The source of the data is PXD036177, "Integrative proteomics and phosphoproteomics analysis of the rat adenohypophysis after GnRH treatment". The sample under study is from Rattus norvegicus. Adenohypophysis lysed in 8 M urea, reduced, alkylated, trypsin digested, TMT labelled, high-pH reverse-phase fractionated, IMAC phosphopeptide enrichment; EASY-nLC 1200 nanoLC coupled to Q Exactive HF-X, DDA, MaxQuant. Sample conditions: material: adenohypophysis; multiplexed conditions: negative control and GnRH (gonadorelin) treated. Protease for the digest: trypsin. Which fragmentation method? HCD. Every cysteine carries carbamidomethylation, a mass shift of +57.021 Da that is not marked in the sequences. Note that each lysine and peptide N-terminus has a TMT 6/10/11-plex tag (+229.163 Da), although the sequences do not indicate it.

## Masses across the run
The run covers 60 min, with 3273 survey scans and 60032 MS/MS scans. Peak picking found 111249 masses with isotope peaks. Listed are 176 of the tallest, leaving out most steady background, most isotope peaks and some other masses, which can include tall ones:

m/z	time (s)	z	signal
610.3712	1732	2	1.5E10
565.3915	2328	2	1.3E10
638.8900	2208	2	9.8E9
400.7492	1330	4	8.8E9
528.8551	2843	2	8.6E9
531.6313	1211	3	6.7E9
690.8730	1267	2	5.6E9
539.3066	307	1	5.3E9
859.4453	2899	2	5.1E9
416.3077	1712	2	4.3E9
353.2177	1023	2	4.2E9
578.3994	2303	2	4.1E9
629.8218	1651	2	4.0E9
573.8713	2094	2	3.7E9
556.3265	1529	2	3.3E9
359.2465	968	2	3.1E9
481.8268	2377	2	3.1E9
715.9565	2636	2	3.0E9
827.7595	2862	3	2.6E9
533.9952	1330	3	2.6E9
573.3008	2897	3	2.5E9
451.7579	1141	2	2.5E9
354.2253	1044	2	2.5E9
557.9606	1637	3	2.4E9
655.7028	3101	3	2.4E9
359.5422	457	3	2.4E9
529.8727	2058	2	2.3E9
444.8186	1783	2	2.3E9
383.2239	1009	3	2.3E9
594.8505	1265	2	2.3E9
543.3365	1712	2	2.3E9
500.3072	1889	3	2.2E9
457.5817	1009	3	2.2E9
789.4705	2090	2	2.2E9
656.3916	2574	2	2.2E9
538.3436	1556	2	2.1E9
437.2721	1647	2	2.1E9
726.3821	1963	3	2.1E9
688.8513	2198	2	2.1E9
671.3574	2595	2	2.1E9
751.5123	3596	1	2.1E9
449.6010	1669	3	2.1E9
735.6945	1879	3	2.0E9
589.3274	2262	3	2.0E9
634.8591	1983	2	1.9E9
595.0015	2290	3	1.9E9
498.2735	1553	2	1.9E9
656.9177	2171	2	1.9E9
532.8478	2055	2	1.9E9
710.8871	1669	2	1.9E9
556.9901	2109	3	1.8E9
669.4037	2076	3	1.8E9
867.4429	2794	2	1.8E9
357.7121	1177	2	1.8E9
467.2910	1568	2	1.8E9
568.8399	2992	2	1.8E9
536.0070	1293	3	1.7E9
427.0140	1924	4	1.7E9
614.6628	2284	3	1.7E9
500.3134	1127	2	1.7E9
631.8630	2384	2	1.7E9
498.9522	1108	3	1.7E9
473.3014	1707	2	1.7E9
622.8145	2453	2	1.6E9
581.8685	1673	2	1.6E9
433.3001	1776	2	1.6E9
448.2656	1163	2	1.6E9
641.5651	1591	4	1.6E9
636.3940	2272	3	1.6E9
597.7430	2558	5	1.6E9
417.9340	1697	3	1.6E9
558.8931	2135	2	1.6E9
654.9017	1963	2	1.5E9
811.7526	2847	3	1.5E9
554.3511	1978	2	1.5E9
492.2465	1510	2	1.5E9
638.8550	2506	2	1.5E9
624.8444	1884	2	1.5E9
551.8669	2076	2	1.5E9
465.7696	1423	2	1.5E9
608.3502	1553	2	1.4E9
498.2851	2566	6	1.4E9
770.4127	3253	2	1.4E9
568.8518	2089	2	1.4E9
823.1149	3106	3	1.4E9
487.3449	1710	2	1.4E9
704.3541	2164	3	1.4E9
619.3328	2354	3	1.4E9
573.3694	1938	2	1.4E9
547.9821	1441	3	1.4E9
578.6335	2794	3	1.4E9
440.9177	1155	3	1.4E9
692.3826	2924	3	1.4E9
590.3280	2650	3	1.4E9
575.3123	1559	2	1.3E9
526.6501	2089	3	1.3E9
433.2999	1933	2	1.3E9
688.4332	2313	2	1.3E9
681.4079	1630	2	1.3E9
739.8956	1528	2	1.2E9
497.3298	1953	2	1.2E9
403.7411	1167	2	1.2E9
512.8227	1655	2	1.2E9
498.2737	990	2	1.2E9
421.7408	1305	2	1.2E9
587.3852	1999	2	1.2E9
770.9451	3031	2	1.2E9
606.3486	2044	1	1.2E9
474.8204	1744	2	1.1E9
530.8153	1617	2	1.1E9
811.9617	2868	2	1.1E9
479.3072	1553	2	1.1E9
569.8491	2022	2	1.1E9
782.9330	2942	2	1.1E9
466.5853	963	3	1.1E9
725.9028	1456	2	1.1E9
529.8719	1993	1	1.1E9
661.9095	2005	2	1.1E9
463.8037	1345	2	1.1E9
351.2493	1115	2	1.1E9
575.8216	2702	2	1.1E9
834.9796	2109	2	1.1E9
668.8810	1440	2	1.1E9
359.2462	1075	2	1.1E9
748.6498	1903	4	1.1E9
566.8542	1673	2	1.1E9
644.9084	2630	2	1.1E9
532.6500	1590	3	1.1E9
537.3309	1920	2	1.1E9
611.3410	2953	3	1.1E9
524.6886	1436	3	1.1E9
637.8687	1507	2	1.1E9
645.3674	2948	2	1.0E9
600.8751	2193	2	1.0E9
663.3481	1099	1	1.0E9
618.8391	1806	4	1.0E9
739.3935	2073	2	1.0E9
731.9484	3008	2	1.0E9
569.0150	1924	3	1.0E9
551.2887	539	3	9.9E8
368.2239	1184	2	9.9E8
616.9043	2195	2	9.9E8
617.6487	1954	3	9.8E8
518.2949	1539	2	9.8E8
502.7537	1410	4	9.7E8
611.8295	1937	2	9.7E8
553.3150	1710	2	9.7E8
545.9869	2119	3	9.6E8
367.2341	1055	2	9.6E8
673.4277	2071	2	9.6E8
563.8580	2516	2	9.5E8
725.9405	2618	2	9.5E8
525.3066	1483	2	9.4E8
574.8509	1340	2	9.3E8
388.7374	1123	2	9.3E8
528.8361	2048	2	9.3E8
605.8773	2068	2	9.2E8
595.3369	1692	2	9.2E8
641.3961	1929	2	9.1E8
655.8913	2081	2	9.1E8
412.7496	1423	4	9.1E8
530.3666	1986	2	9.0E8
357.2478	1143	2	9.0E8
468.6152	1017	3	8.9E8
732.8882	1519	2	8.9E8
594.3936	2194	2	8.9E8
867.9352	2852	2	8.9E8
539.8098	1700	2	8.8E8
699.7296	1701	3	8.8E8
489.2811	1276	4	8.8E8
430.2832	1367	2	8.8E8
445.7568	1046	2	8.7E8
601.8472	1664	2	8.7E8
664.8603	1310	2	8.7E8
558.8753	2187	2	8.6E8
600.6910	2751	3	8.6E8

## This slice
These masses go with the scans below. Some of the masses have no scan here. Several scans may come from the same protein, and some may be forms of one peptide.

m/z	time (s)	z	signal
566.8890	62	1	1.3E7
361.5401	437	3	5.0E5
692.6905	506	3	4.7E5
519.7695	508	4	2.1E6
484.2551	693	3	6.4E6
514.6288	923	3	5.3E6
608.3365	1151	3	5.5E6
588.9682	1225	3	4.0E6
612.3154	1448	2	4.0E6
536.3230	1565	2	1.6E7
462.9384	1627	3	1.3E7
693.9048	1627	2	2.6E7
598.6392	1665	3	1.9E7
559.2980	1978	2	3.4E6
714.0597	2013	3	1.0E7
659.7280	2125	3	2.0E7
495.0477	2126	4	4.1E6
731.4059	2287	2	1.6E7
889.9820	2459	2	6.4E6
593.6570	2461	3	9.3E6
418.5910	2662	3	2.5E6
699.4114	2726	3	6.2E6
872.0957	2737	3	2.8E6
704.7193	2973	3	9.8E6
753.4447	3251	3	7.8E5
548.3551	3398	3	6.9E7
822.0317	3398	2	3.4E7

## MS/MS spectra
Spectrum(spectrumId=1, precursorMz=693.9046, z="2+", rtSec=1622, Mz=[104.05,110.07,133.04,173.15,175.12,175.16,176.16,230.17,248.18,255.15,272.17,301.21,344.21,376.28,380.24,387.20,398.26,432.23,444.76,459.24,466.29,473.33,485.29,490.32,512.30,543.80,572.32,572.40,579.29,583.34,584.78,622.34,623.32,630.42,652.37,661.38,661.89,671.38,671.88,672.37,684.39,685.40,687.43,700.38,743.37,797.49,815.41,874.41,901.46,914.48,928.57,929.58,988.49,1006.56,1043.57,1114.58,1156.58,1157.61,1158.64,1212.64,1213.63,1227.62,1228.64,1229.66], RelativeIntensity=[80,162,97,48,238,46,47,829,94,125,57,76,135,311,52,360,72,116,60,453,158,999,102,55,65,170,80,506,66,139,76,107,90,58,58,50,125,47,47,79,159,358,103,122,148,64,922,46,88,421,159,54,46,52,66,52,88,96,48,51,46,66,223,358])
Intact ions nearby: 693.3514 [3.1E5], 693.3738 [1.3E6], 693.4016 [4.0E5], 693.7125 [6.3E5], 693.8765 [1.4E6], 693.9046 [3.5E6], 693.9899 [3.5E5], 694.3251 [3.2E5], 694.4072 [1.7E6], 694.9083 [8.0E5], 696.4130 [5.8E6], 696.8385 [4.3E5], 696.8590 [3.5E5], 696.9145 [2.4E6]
Proposed sequence: NDLQDVPK
Assignment confidence: very strong
Lower-ranked matches: none found
From: Spartin (Spart, E9PT90)
Peak labels:
230.17 → intact tag
344.21 → b1
376.28 → y1
459.24 → b2
473.33 → y2
572.32 → b3
572.40 → y3
685.40 → p-NH3^2
687.43 → y4
700.38 → b4
815.41 → b5
914.48 → b6
928.57 → y6

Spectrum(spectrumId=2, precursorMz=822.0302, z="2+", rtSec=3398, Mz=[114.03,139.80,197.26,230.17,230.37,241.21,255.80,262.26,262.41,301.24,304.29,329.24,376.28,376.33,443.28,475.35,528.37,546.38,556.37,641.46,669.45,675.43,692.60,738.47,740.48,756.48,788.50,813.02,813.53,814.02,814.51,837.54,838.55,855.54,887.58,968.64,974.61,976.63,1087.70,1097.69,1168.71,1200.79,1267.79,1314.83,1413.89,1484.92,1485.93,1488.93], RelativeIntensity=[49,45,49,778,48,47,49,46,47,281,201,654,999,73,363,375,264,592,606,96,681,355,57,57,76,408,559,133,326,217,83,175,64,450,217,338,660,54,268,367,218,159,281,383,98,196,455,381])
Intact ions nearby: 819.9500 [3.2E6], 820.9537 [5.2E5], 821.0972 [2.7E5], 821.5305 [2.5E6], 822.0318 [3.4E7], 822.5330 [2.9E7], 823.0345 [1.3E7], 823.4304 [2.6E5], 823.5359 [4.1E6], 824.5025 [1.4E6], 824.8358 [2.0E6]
Proposed sequence: VNLLSVLEAVK
Assignment confidence: very strong
Lower-ranked matches: none found
From: Peroxiredoxin-like 2A (Prxl2a, Q6AXX6)
Peak labels:
230.17 → intact tag
301.24 → a1
329.24 → b1
376.28 → y1
443.28 → b2
475.35 → y2
528.37 → a3
546.38 → y3
556.37 → b3
641.46 → a4
669.45 → b4
675.43 → y4
738.47 → b5-H2O
756.48 → b5
788.50 → y5
813.02 → p-H2O^2
813.53 → p-NH3^2
837.54 → b6-H2O
855.54 → b6
887.58 → y6
968.64 → b7
974.61 → y7
1087.70 → y8
1097.69 → b8
1168.71 → b9
1200.79 → y9
1267.79 → b10
1314.83 → y10

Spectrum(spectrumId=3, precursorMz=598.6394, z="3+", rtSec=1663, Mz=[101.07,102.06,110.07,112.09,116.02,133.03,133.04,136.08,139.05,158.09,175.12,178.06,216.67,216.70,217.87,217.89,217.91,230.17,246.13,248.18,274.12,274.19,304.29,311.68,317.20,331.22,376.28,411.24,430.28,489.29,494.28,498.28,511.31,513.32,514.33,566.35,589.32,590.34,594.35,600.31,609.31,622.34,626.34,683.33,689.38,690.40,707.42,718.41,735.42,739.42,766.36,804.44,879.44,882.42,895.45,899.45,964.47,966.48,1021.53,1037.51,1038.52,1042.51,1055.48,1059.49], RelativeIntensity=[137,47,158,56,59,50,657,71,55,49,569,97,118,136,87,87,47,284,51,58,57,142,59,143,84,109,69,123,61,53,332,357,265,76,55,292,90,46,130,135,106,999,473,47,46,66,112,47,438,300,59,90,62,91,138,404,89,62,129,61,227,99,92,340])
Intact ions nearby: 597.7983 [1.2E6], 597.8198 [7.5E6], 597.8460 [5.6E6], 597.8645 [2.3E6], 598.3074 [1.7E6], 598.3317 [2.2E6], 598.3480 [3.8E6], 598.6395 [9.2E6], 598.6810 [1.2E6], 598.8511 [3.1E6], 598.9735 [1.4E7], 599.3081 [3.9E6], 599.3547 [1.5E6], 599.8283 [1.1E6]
Proposed sequence: TYQICCLQSHVR
Assignment confidence: very strong
Lower-ranked matches: none found
From: DEFB24 (Defb24, Q32ZG8)
Peak labels:
101.07 → imm(Q)
110.07 → imm(H)
112.09 → imm(R-NH3)
133.04 → imm(C(cam))
136.08 → imm(Y)
158.09 → y1-NH3
175.12 → y1
230.17 → intact tag
246.13 → internal-IC-CO
274.12 → internal-IC
274.19 → y2
331.22 → b1
411.24 → y3
494.28 → b2
498.28 → y4
594.35 → a3
609.31 → y5-NH3
622.34 → b3
626.34 → y5
718.41 → b4-NH3
735.42 → b4
739.42 → y6
882.42 → y7-NH3
895.45 → b5
899.45 → y7
1055.48 → b6
1059.49 → y8

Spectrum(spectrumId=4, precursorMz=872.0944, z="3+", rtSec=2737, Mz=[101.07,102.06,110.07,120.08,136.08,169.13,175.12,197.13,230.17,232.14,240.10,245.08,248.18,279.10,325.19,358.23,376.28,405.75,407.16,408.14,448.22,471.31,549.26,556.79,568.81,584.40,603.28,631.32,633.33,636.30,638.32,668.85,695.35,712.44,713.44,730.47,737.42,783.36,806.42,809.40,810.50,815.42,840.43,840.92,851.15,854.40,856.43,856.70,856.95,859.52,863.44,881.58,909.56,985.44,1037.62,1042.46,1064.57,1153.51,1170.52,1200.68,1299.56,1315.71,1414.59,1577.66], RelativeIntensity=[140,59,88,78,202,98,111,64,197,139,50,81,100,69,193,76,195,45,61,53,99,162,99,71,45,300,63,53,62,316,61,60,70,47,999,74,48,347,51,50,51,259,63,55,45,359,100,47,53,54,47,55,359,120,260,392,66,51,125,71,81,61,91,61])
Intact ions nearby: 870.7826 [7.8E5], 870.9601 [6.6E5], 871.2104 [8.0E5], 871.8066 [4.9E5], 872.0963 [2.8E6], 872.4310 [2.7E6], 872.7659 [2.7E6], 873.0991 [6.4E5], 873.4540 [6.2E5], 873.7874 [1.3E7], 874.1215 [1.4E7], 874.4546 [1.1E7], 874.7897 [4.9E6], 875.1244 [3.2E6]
Proposed sequence: QLIEPVQYDEQGMAFSTSEGR
Assignment confidence: very strong
Lower-ranked matches: none found
From: Small ribosomal subunit protein uS9m (Mrps9, A6INQ7)
Peak labels:
101.07 → imm(Q)
102.06 → imm(E)
120.08 → imm(F)
136.08 → imm(Y)
169.13 → internal-PV-CO
175.12 → y1
197.13 → internal-PV
230.17 → intact tag
232.14 → y2
245.08 → internal-DE
279.10 → internal-YD
325.19 → internal-PVQ
358.23 → b1
407.16 → internal-QYD
408.14 → internal-YDE
448.22 → y4
471.31 → b2
549.26 → y5
584.40 → b3
603.28 → internal-PVQYD
636.30 → y6
713.44 → b4
783.36 → y7
854.40 → y8
909.56 → b6
985.44 → y9
1037.62 → b7
1042.46 → y10
1170.52 → y11
1200.68 → b8
1299.56 → y12
1315.71 → b9
1414.59 → y13
1577.66 → y14

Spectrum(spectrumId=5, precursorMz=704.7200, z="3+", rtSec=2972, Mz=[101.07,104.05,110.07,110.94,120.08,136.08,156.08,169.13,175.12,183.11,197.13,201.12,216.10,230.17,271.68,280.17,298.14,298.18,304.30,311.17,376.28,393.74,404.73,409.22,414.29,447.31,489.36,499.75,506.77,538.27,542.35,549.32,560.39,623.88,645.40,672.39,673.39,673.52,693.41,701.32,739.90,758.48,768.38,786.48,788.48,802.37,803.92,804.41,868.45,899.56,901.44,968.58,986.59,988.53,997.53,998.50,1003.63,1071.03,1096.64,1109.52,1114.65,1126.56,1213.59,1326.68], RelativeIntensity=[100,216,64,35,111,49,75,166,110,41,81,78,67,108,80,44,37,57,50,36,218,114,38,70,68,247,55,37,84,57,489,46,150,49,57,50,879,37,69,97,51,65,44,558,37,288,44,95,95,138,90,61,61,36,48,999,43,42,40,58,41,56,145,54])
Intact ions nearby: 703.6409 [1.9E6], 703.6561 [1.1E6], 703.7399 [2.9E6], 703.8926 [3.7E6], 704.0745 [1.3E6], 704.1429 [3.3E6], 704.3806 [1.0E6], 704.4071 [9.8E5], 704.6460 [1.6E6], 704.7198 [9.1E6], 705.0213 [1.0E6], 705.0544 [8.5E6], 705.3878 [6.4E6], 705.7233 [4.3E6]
Proposed sequence: ALQMILSQPVTYEAYR
Assignment confidence: very strong
Lower-ranked matches: none found
From: Bcl2-like 13 (Bcl2l13, A0A8I6ABQ2)
Peak labels:
101.07 → imm(Q)
104.05 → imm(M)
136.08 → imm(Y)
169.13 → internal-PV-CO
175.12 → y1
183.11 → internal-LS-H2O
197.13 → internal-PV
201.12 → internal-LS
216.10 → internal-SQ
230.17 → intact tag
280.17 → internal-PVT-H2O
298.18 → internal-PVT
409.22 → y3
414.29 → b2
499.75 → y8^2
538.27 → y4
542.35 → b3
645.40 → a4
673.39 → b4
701.32 → y5
758.48 → a5
786.48 → b5
802.37 → y6
899.56 → b6
901.44 → y7
968.58 → b7-H2O
986.59 → b7
998.50 → y8
1096.64 → b8-H2O
1109.52 → y9-NH3
1114.65 → b8
1126.56 → y9
1213.59 → y10
1326.68 → y11

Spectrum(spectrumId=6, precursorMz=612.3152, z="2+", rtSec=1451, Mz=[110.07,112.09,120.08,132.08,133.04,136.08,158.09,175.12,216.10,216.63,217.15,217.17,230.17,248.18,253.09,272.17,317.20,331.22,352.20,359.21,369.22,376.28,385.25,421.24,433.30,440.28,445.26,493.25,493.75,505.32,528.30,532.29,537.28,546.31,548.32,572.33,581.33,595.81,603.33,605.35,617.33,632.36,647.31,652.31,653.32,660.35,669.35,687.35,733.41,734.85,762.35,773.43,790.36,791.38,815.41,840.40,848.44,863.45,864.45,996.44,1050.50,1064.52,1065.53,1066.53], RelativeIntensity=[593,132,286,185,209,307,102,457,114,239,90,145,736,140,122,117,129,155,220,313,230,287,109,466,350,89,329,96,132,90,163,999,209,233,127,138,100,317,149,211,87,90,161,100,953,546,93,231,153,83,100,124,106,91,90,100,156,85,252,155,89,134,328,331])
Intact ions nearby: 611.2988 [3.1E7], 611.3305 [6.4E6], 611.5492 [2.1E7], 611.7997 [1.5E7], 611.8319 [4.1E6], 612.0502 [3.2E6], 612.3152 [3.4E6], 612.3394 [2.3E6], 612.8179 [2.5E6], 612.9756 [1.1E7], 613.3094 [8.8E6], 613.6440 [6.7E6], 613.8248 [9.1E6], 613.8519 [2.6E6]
Proposed sequence: NLDDQFSR
Assignment confidence: strong
Lower-ranked matches: none found
From: Raftlin lipid raft linker 1 (Rftn1, A0ABK0M184)
Peak labels:
112.09 → imm(R-NH3)
120.08 → imm(F)
158.09 → y1-NH3
175.12 → y1
230.17 → intact tag
537.28 → y4
572.33 → b3
652.31 → y5
669.35 → b4-H2O
687.35 → b4
815.41 → b5
Likely also present: ARPATDSFDDYPPR, charge 3, m/z 612.98; its peaks: y2 272.17, y3 369.22, y4 532.29, y5 647.31, y6 762.35

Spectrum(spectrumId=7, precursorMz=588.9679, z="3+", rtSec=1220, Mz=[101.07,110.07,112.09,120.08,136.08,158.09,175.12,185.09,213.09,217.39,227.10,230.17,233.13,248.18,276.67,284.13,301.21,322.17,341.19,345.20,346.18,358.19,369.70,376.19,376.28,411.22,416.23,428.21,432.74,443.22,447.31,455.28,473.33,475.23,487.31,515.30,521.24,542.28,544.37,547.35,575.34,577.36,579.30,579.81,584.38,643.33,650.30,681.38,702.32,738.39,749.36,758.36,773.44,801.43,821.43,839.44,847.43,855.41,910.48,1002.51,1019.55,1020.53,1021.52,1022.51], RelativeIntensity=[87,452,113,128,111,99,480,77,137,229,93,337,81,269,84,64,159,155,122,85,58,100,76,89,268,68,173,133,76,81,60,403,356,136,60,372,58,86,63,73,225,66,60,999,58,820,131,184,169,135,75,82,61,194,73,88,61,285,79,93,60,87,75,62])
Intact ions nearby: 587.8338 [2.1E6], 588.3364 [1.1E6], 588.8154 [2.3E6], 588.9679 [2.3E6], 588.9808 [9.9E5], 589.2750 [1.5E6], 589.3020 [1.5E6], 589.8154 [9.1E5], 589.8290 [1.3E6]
Proposed sequence: APGPEGTAPDPAHYR
Assignment confidence: very strong
Lower-ranked matches: none found
From: alpha-1,2-Mannosidase (Edem2, A6KI53)
Peak labels:
110.07 → imm(H)
112.09 → imm(R-NH3)
136.08 → imm(Y)
158.09 → y1-NH3
175.12 → y1
230.17 → intact tag
284.13 → internal-GPE
301.21 → b1
322.17 → y5^2
428.21 → y7^2
455.28 → b3
475.23 → y3
643.33 → y5
681.38 → b5
738.39 → b6
758.36 → y6
821.43 → b7-H2O
839.44 → b7
855.41 → y7
910.48 → b8

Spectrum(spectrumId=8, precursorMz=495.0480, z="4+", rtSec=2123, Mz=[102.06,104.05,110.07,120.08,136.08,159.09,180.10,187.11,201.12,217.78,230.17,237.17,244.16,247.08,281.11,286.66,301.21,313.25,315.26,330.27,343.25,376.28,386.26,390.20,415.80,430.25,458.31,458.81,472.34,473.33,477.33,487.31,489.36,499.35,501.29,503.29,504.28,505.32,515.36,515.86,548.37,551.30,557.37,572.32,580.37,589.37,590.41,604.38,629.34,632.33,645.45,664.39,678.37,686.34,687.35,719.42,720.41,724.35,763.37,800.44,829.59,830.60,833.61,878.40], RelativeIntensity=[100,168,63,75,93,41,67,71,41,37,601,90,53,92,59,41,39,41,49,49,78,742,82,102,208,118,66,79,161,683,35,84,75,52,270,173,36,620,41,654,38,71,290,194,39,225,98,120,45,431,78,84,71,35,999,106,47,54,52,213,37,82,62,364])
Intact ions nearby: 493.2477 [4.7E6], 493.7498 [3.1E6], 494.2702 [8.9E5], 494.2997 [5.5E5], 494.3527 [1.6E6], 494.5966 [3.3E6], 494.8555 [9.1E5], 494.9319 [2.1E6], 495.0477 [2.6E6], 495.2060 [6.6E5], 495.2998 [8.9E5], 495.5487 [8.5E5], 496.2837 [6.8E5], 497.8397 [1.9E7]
Proposed sequence: AEAADLM(ox)SLKPK
Assignment confidence: very strong
Lower-ranked matches: none found
From: Peroxiredoxin-like 2A (Prxl2a, Q6AXX6)
Peak labels:
102.06 → imm(E)
104.05 → imm(M)
201.12 → internal-SL
230.17 → intact tag
237.17 → y2^2
301.21 → b1
376.28 → y1
415.80 → y3^2
430.25 → b2
472.34 → y4^2
473.33 → y2
501.29 → b3
515.86 → y5^2
557.37 → y6-CH4SO^2
572.32 → b4
580.37 → y6-H2O^2
589.37 → y6^2
687.35 → b5
800.44 → b6

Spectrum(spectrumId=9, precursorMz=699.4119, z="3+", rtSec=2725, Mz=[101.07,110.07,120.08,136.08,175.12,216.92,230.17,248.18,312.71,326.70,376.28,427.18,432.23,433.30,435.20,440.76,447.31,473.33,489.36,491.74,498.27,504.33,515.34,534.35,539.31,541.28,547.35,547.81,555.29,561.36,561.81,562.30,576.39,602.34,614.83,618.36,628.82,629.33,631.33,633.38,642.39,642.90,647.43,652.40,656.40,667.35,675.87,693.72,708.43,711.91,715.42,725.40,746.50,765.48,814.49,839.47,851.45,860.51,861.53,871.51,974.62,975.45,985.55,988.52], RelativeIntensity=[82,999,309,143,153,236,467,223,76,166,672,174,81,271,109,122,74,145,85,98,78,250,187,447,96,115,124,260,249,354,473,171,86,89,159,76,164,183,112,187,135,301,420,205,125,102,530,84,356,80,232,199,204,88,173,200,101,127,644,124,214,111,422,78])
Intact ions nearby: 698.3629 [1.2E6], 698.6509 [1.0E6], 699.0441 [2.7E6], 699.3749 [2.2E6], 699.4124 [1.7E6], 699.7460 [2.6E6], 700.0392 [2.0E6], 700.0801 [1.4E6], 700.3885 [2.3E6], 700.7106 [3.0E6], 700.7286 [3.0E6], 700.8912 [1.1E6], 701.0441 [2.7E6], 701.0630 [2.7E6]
Proposed sequence: SDIGLVGNHIDVLTGK
Assignment confidence: very strong
Lower-ranked matches: none found
From: alpha-1,2-Mannosidase (Edem2, A6KI53)
Peak labels:
110.07 → imm(H)
230.17 → intact tag
376.28 → y1
432.23 → b2
433.30 → y2
534.35 → y3
561.81 → b9^2
602.34 → b4
618.36 → b10^2
647.43 → y4
667.35 → b11-NH3^2
675.87 → b11^2
715.42 → b5
725.40 → b12^2
746.50 → y5
814.49 → b6
861.53 → y6
871.51 → b7
974.62 → y7
985.55 → b8

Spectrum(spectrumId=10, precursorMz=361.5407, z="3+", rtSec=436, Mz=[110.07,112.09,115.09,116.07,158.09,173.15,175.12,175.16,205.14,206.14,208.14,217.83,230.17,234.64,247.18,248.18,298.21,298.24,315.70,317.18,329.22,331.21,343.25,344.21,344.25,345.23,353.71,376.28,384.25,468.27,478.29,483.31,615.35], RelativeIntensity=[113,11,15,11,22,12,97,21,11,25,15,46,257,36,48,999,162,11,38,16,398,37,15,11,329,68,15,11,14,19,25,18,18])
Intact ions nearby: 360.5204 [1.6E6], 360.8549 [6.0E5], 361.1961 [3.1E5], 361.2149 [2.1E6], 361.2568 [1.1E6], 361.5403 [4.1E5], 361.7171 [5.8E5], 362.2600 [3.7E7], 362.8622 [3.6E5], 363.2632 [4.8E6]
Proposed sequence: TFHHGVR
Assignment confidence: weak
Lower-ranked matches: THFGVHR, very weak
More than one sequence is compatible with the scan.
Peak labels under the best match:
110.07 → imm(H)
112.09 → imm(R-NH3)
158.09 → y1-NH3
175.12 → y1
230.17 → intact tag
234.64 → y4^2
331.21 → b1
468.27 → y4
478.29 → b2
615.35 → b3

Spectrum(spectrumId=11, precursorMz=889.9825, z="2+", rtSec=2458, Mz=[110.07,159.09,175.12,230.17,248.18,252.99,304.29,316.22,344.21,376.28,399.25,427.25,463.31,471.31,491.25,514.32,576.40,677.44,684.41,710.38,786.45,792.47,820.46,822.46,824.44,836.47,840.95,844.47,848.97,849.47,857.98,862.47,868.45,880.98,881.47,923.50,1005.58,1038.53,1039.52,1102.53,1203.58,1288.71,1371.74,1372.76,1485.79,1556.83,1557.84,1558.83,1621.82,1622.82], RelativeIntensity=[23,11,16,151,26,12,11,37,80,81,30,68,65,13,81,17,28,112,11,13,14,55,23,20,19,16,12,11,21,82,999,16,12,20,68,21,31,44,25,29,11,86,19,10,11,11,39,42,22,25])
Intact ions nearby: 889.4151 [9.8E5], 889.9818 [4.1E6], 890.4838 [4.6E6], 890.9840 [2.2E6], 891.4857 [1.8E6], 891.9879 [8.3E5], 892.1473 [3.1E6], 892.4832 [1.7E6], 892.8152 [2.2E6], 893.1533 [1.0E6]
Proposed sequence: NM(ox)PWNVDTLSK
Assignment confidence: very strong
Lower-ranked matches: none found
From: Hsp90 co-chaperone Cdc37 (Cdc37, Q63692)
Peak labels:
159.09 → imm(W)
230.17 → intact tag
316.22 → a1
344.21 → b1
376.28 → y1
427.25 → b2-CH4SO
463.31 → y2
491.25 → b2
576.40 → y3
677.44 → y4
710.38 → b4-CH4SO
792.47 → y5
857.98 → p-CH4SO^2
880.98 → p-H2O^2
881.47 → p-NH3^2
923.50 → b6-CH4SO
1005.58 → y7
1038.53 → b7-CH4SO
1102.53 → b7
1288.71 → y9

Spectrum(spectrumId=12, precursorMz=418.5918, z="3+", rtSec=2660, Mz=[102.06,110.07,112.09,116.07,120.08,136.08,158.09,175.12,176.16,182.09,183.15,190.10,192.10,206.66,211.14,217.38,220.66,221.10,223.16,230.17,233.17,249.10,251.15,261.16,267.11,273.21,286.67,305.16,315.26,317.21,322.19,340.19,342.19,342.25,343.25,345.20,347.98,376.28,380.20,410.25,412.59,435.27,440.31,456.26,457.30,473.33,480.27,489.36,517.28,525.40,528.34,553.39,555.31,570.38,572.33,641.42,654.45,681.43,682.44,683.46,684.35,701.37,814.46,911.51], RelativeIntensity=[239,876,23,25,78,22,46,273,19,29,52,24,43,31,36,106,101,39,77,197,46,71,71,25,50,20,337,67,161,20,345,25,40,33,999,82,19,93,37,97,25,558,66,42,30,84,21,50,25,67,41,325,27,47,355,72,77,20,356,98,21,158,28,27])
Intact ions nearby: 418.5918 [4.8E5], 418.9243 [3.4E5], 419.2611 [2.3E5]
Proposed sequence: IPLEHIFR
Assignment confidence: very strong
Lower-ranked matches: none found
From: Raftlin lipid raft linker 1 (Rftn1, A0ABK0M184)
Peak labels:
102.06 → imm(E)
110.07 → imm(H)
112.09 → imm(R-NH3)
120.08 → imm(F)
158.09 → y1-NH3
175.12 → y1
183.15 → internal-PL-CO
211.14 → internal-PL
223.16 → internal-HI-CO
230.17 → intact tag
233.17 → internal-IF-CO
249.10 → internal-EH-H2O
251.15 → internal-HI
261.16 → internal-IF
267.11 → internal-EH
286.67 → y4^2
305.16 → y2-NH3
315.26 → a1
322.19 → y2
340.19 → internal-PLE
342.19 → y5-H2O^2
343.25 → b1
410.25 → b5^2
412.59 → p-H2O^3
435.27 → y3
440.31 → b2
456.26 → y7^2
525.40 → a3
553.39 → b3
555.31 → y4-NH3
572.33 → y4
682.44 → b4
684.35 → y5-NH3
701.37 → y5
814.46 → y6
911.51 → y7

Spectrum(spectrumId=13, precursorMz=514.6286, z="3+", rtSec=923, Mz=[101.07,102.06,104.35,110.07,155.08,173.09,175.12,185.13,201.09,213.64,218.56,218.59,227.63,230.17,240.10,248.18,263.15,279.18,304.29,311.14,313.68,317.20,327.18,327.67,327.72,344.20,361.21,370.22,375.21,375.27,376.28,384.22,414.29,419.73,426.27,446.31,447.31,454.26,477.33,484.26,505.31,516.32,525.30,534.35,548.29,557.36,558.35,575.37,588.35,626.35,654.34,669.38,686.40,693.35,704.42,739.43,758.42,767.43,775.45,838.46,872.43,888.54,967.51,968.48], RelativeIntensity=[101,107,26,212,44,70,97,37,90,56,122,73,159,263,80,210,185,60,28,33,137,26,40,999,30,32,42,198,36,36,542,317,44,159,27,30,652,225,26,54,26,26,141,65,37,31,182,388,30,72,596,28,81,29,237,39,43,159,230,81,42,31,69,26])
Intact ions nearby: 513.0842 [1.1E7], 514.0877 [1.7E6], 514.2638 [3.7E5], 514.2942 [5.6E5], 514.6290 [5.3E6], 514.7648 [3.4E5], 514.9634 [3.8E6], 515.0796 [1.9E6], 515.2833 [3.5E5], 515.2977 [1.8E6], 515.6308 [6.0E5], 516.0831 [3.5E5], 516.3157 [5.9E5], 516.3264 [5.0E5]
Proposed sequence: SHAEIAEQAK
Assignment confidence: very strong
Lower-ranked matches: none found
From: Snf2-related CREBBP activator protein (Srcap, A0A8I5ZYJ1)
Peak labels:
101.07 → imm(Q)
102.06 → imm(E)
110.07 → imm(H)
173.09 → internal-AE-CO
185.13 → internal-IA
201.09 → internal-AE
227.63 → b2^2
230.17 → intact tag
263.15 → b3^2
317.20 → b1
327.67 → b4^2
344.20 → y4-NH3^2
375.21 → b5-H2O^2
376.28 → y1
384.22 → b5^2
419.73 → b6^2
426.27 → a2
447.31 → y2
454.26 → b2
484.26 → b7^2
525.30 → b3
548.29 → b8^2
557.36 → y3-H2O
558.35 → y3-NH3
575.37 → y3
626.35 → a4
654.34 → b4
686.40 → y4-H2O
704.42 → y4
739.43 → a5
758.42 → y5-NH3
767.43 → b5
775.45 → y5
838.46 → b6
888.54 → y6
967.51 → b7

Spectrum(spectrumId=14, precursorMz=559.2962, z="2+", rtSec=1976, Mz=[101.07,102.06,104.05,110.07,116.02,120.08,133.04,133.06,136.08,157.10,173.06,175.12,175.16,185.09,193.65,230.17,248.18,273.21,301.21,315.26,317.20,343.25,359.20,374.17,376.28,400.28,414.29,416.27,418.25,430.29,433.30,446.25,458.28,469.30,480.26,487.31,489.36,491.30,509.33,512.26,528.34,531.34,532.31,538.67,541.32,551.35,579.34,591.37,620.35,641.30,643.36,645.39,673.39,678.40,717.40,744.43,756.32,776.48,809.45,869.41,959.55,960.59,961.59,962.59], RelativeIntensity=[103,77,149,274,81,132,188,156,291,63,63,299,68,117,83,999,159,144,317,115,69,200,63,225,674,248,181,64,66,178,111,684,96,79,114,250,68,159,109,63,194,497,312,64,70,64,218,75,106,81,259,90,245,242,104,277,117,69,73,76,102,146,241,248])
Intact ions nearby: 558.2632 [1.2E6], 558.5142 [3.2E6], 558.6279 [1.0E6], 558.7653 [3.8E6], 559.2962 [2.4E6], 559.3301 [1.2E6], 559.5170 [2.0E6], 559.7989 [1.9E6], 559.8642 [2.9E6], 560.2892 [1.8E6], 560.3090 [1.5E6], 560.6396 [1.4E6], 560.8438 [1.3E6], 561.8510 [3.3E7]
Proposed sequence: SVAWAPSGN
Assignment confidence: moderate
Lower-ranked matches: none found
From: Probable cytosolic iron-sulfur protein assembly protein CIAO1 (Ciao1, Q5M7T1), if the peptide is right
Peak labels:
133.06 → y1
173.06 → y2-NH3
230.17 → intact tag
317.20 → b1
374.17 → y4
416.27 → b2
469.30 → b3-H2O
487.31 → b3
673.39 → b4
744.43 → b5

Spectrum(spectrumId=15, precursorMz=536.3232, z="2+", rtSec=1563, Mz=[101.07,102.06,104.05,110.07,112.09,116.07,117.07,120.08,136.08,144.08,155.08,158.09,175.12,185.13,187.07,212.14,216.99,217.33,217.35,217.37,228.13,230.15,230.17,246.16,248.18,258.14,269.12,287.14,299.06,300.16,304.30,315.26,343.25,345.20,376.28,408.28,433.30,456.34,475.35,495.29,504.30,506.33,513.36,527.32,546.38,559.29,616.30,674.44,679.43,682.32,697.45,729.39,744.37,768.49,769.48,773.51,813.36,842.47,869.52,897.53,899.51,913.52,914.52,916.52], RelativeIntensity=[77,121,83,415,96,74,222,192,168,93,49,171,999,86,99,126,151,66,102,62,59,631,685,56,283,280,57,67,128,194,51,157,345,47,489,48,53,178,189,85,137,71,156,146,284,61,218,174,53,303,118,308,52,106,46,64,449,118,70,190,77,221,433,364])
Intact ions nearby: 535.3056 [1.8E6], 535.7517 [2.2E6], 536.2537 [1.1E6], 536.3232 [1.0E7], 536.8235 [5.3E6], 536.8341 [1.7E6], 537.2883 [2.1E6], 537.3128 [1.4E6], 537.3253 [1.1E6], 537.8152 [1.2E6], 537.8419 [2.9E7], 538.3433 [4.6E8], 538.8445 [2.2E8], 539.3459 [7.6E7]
Proposed sequence: LLGPSAER
Assignment confidence: very strong
Lower-ranked matches: none found
From: Intersectin 2 (Itsn2, A0A8I6A8K6)
Peak labels:
102.06 → imm(E)
112.09 → imm(R-NH3)
158.09 → y1-NH3
175.12 → y1
230.17 → intact tag
287.14 → y2-NH3
315.26 → a1
343.25 → b1
456.34 → b2
513.36 → b3
527.32 → p-H2O^2
559.29 → y5
616.30 → y6
679.43 → b5-H2O
697.45 → b5
729.39 → y7
768.49 → b6
897.53 → b7

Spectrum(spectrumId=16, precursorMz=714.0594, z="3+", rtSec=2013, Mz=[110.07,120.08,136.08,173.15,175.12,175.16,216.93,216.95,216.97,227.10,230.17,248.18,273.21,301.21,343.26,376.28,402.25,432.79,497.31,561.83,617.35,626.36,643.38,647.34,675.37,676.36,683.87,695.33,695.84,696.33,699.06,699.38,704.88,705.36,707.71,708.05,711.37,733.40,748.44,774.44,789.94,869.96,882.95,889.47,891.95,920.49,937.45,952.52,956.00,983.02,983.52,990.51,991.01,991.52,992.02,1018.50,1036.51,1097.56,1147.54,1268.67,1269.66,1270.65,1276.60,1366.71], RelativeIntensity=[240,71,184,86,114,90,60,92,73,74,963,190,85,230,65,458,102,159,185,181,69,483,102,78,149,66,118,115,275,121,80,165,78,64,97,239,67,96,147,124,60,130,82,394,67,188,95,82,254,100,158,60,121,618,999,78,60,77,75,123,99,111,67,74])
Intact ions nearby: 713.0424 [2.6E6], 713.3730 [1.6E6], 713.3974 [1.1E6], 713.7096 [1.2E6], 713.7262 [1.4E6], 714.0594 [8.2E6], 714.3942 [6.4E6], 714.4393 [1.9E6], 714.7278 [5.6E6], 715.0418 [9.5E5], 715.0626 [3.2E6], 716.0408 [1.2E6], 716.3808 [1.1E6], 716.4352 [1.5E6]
Proposed sequence: ATCLVDEEEMKK
Assignment confidence: very strong
Lower-ranked matches: none found
From: Inter-alpha-trypsin inhibitor heavy chain H1 (Itih1, B2RYM3)
Peak labels:
230.17 → intact tag
273.21 → a1
301.21 → b1
376.28 → y1
402.25 → b2
432.79 → y3^2
497.31 → y4^2
561.83 → y5^2
617.35 → y6-H2O^2
626.36 → y6^2
675.37 → b4
683.87 → y7^2
708.05 → p-H2O^3
733.40 → y8^2
774.44 → b5
789.94 → y9^2
869.96 → y10^2
882.95 → b11^2
889.47 → b6
920.49 → y11^2
990.51 → a7
1018.50 → b7
1147.54 → b8
1276.60 → b9
1366.71 → y7

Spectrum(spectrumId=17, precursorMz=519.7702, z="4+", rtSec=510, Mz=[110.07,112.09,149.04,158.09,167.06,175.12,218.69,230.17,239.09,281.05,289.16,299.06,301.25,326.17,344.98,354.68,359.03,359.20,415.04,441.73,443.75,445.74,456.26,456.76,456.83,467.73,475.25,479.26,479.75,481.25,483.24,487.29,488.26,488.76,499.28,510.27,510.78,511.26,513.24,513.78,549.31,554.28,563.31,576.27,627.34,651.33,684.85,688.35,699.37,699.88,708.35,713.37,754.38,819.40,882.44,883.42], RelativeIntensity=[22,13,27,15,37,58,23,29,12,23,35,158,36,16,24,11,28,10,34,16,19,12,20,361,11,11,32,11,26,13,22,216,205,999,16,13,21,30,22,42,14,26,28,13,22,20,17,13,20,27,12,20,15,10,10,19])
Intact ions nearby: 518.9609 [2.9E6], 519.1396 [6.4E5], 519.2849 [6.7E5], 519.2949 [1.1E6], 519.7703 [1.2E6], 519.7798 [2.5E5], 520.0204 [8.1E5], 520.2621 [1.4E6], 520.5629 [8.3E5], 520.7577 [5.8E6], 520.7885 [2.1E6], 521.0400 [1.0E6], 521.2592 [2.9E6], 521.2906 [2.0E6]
Proposed sequence: EQRPGSAAVQN(deam)GPAGHNR
Assignment confidence: strong
Lower-ranked matches: none found
From: Raftlin lipid raft linker 1 (Rftn1, A0ABK0M184)
Peak labels:
110.07 → imm(H)
112.09 → imm(R-NH3)
158.09 → y1-NH3
175.12 → y1
230.17 → intact tag
289.16 → y2
326.17 → y6^2
354.68 → y7^2
483.24 → y4
513.78 → b8^2
554.28 → y5
563.31 → b9^2
627.34 → b10^2
651.33 → y6
684.85 → b11^2
708.35 → y7
713.37 → b12^2

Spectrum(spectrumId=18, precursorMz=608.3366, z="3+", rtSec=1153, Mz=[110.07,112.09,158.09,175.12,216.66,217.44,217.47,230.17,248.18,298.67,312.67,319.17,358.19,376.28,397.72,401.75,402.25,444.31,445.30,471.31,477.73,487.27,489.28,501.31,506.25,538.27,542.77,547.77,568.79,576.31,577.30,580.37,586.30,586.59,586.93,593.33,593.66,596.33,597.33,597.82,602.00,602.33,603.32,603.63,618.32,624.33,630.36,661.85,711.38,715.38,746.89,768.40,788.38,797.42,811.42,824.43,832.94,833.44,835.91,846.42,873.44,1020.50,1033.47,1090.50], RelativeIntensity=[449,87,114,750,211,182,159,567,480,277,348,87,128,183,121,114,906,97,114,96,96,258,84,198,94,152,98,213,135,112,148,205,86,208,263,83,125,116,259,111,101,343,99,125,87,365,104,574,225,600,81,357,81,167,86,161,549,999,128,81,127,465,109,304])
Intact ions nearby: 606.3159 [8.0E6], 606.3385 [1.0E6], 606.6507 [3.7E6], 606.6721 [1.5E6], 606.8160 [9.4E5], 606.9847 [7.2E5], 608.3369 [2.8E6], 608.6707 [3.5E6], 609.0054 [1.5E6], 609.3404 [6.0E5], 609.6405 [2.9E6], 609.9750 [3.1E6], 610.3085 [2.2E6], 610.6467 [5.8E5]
Proposed sequence: TKDSSSEEVNLR
Assignment confidence: very strong
Lower-ranked matches: none found
From: Spartin (Spart, E9PT90)
Peak labels:
112.09 → imm(R-NH3)
158.09 → y1-NH3
175.12 → y1
230.17 → intact tag
402.25 → b3^2
489.28 → b5^2
501.31 → y4
597.33 → b7^2
602.33 → p-H2O^3
630.36 → y5
661.85 → b8^2
711.38 → b9^2
746.89 → y11^2
768.40 → b10^2
846.42 → y7
1020.50 → y9

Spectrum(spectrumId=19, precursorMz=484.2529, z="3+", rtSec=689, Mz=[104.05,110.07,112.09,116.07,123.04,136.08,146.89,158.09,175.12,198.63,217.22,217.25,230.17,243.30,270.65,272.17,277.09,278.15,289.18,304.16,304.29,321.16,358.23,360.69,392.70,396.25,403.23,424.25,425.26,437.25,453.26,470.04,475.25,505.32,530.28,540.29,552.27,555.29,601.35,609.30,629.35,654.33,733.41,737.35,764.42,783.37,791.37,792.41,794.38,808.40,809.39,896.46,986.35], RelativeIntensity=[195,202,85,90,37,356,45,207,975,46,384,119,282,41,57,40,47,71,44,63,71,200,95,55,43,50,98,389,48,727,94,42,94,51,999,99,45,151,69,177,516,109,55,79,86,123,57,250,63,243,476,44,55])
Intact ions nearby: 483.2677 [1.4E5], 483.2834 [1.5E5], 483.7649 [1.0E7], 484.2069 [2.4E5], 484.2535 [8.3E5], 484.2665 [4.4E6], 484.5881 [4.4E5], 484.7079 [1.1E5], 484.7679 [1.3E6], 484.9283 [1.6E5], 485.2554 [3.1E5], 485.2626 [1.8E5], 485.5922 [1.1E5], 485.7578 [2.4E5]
Proposed sequence: GHMLENHVER
Assignment confidence: very strong
Lower-ranked matches: none found
From: Inter-alpha-trypsin inhibitor heavy chain H1 (Itih1, B2RYM3)
Peak labels:
104.05 → imm(M)
110.07 → imm(H)
112.09 → imm(R-NH3)
158.09 → y1-NH3
175.12 → y1
230.17 → intact tag
270.65 → y4^2
278.15 → b3^2
304.16 → y2
396.25 → a2
403.23 → y3
424.25 → b2
540.29 → y4
555.29 → b3
654.33 → y5
783.37 → y6
896.46 → y7

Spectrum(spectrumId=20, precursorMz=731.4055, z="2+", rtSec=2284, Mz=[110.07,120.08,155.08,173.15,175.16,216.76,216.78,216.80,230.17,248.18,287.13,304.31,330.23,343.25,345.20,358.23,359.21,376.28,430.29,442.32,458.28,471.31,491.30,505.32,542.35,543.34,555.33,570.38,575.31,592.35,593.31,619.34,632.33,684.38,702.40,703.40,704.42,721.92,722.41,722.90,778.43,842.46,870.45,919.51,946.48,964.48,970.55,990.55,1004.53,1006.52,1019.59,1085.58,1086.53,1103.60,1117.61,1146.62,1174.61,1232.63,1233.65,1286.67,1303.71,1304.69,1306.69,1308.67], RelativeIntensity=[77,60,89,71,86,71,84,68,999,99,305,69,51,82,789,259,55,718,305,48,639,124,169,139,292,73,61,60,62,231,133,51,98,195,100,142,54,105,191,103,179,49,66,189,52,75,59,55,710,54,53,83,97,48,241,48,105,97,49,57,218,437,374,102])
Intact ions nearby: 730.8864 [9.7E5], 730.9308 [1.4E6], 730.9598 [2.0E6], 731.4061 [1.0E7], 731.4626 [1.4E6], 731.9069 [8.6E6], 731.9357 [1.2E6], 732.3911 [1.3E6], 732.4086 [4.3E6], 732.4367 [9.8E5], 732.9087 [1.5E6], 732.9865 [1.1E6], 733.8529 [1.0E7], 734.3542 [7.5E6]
Proposed sequence: DLPEWSEK
Assignment confidence: very strong
Lower-ranked matches: none found
From: Spartin (Spart, E9PT90)
Peak labels:
230.17 → intact tag
345.20 → b1
376.28 → y1
430.29 → a2
458.28 → b2
505.32 → y2
555.33 → b3
592.35 → y3
684.38 → b4
778.43 → y4
842.46 → a5
870.45 → b5
1004.53 → y6
1086.53 → b7
1117.61 → y7

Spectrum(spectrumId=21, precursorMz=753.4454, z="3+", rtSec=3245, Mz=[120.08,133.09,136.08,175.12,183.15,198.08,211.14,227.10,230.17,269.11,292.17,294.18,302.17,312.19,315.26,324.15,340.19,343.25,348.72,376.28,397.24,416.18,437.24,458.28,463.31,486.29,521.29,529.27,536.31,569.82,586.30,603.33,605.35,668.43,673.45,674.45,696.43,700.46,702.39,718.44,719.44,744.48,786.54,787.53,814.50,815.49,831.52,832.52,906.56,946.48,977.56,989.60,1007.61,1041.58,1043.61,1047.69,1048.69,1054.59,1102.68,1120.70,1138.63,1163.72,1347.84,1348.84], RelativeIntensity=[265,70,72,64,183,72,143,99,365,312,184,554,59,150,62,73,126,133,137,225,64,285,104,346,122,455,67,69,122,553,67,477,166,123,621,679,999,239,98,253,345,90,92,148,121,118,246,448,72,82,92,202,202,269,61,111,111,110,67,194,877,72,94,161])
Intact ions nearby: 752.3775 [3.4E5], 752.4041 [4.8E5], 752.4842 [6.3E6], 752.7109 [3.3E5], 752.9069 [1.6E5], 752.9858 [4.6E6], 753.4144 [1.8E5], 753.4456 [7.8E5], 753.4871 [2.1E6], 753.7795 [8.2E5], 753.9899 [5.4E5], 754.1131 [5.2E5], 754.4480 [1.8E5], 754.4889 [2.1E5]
Proposed sequence: AGQPLPLTLPPELVPPSFR
Assignment confidence: very strong
Lower-ranked matches: none found
From: Intersectin 2 (Itsn2, A0A8I6A8K6)
Peak labels:
120.08 → imm(F)
175.12 → y1
230.17 → intact tag
294.18 → internal-VPP
302.17 → y5^2
312.19 → internal-PLT
324.15 → internal-PPE
340.19 → internal-PEL
437.24 → internal-LPPE
486.29 → b3
521.29 → y9^2
536.31 → internal-PPELV
569.82 → y10^2
586.30 → y5-NH3
603.33 → y5
668.43 → a5
696.43 → b5
702.39 → y6
815.49 → y7
906.56 → b7
989.60 → b8-H2O
1007.61 → b8
1041.58 → y9
1102.68 → b9-H2O
1120.70 → b9
1138.63 → y10
Likely also present: LDFLIPLSK, charge 2, m/z 752.48; its peaks: y1 376.28, b2 458.28, y2 463.31, b3 605.35, y4 673.45, b4 718.44, y5 786.54, b5 831.52

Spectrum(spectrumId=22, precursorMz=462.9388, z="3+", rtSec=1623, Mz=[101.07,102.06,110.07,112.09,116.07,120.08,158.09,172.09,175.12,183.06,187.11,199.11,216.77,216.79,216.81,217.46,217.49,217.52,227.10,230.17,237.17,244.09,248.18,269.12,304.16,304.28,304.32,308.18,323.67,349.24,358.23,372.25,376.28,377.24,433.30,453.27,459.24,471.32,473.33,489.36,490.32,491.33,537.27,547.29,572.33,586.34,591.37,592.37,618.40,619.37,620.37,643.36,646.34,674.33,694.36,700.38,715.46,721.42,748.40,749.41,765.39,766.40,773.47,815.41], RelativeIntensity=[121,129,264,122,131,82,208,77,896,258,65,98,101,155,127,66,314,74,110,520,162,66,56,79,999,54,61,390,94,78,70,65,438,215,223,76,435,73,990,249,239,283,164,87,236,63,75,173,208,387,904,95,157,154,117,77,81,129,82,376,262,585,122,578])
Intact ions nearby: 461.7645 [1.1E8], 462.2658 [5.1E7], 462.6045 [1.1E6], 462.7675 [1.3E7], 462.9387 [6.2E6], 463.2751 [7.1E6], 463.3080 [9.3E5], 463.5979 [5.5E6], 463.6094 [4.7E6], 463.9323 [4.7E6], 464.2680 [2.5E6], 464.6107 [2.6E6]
The same neutral mass as scan 1, in a different charge state and at about the same time. Shared peaks include that scan's b2, b3, b4, b5, y1 and y2.
Proposed sequence: NDLQDVPK
Assignment confidence: very strong
Lower-ranked matches: none found
From: Spartin (Spart, E9PT90)
Peak labels:
101.07 → imm(Q)
230.17 → intact tag
237.17 → y2^2
376.28 → y1
459.24 → b2
473.33 → y2
572.33 → b3
700.38 → b4
815.41 → b5

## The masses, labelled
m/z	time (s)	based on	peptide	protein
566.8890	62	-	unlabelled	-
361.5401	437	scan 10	TFHHGVR (only a guess)	-
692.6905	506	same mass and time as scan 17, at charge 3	EQRPGSAAVQN(deam)GPAGHNR	Rftn1
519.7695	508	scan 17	EQRPGSAAVQN(deam)GPAGHNR	Rftn1
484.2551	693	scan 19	GHMLENHVER	Itih1
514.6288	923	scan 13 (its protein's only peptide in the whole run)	SHAEIAEQAK	Srcap (rests on one peptide)
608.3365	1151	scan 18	TKDSSSEEVNLR	Spart
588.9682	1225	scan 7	APGPEGTAPDPAHYR	Edem2
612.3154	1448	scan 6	NLDDQFSR	Rftn1
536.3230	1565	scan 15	LLGPSAER	Itsn2
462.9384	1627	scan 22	NDLQDVPK	Spart
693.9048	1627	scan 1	NDLQDVPK	Spart
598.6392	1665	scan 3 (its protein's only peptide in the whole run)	TYQICCLQSHVR	Defb24 (rests on one peptide)
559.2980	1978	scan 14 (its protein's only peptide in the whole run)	SVAWAPSGN (uncertain)	Ciao1, if the peptide is right (rests on one peptide)
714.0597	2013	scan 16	ATCLVDEEEMKK	Itih1
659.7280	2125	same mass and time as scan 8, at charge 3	AEAADLM(ox)SLKPK	Prxl2a
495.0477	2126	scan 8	AEAADLM(ox)SLKPK	Prxl2a
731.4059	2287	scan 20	DLPEWSEK	Spart
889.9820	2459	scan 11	NM(ox)PWNVDTLSK	Cdc37
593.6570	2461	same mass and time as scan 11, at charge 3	NM(ox)PWNVDTLSK	Cdc37
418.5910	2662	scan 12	IPLEHIFR	Rftn1
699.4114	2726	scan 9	SDIGLVGNHIDVLTGK	Edem2
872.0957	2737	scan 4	QLIEPVQYDEQGMAFSTSEGR	Mrps9
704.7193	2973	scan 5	ALQMILSQPVTYEAYR	Bcl2l13
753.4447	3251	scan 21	AGQPLPLTLPPELVPPSFR	Itsn2
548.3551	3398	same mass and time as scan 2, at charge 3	VNLLSVLEAVK	Prxl2a
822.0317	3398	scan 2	VNLLSVLEAVK	Prxl2a

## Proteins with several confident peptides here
- Scans 1, 18, 20 and 22: 3 peptides of Spartin (Spart, E9PT90). These scans cover residues 113-120, 404-415 and 430-437 of its 682 residues.
- Scans 2 and 8: 2 peptides of Peroxiredoxin-like 2A (Prxl2a, Q6AXX6). These scans cover residues 90-101 and 207-217 of its 229 residues.
- Scans 6, 12 and 17: 3 peptides of Raftlin lipid raft linker 1 (Rftn1, A0ABK0M184). These scans cover residues 109-116, 496-503 and 525-542 of its 568 residues.
- Scans 7 and 9: 2 peptides of alpha-1,2-Mannosidase (Edem2, A6KI53). These scans cover residues 22-36 and 230-245 of its 576 residues.
- Scans 15 and 21: 2 peptides of Intersectin 2 (Itsn2, A0A8I6A8K6). These scans cover residues 315-333 and 1133-1140 of its 1716 residues.
- Scans 16 and 19: 2 peptides of Inter-alpha-trypsin inhibitor heavy chain H1 (Itih1, B2RYM3). These scans cover residues 532-543 and 549-558 of its 904 residues.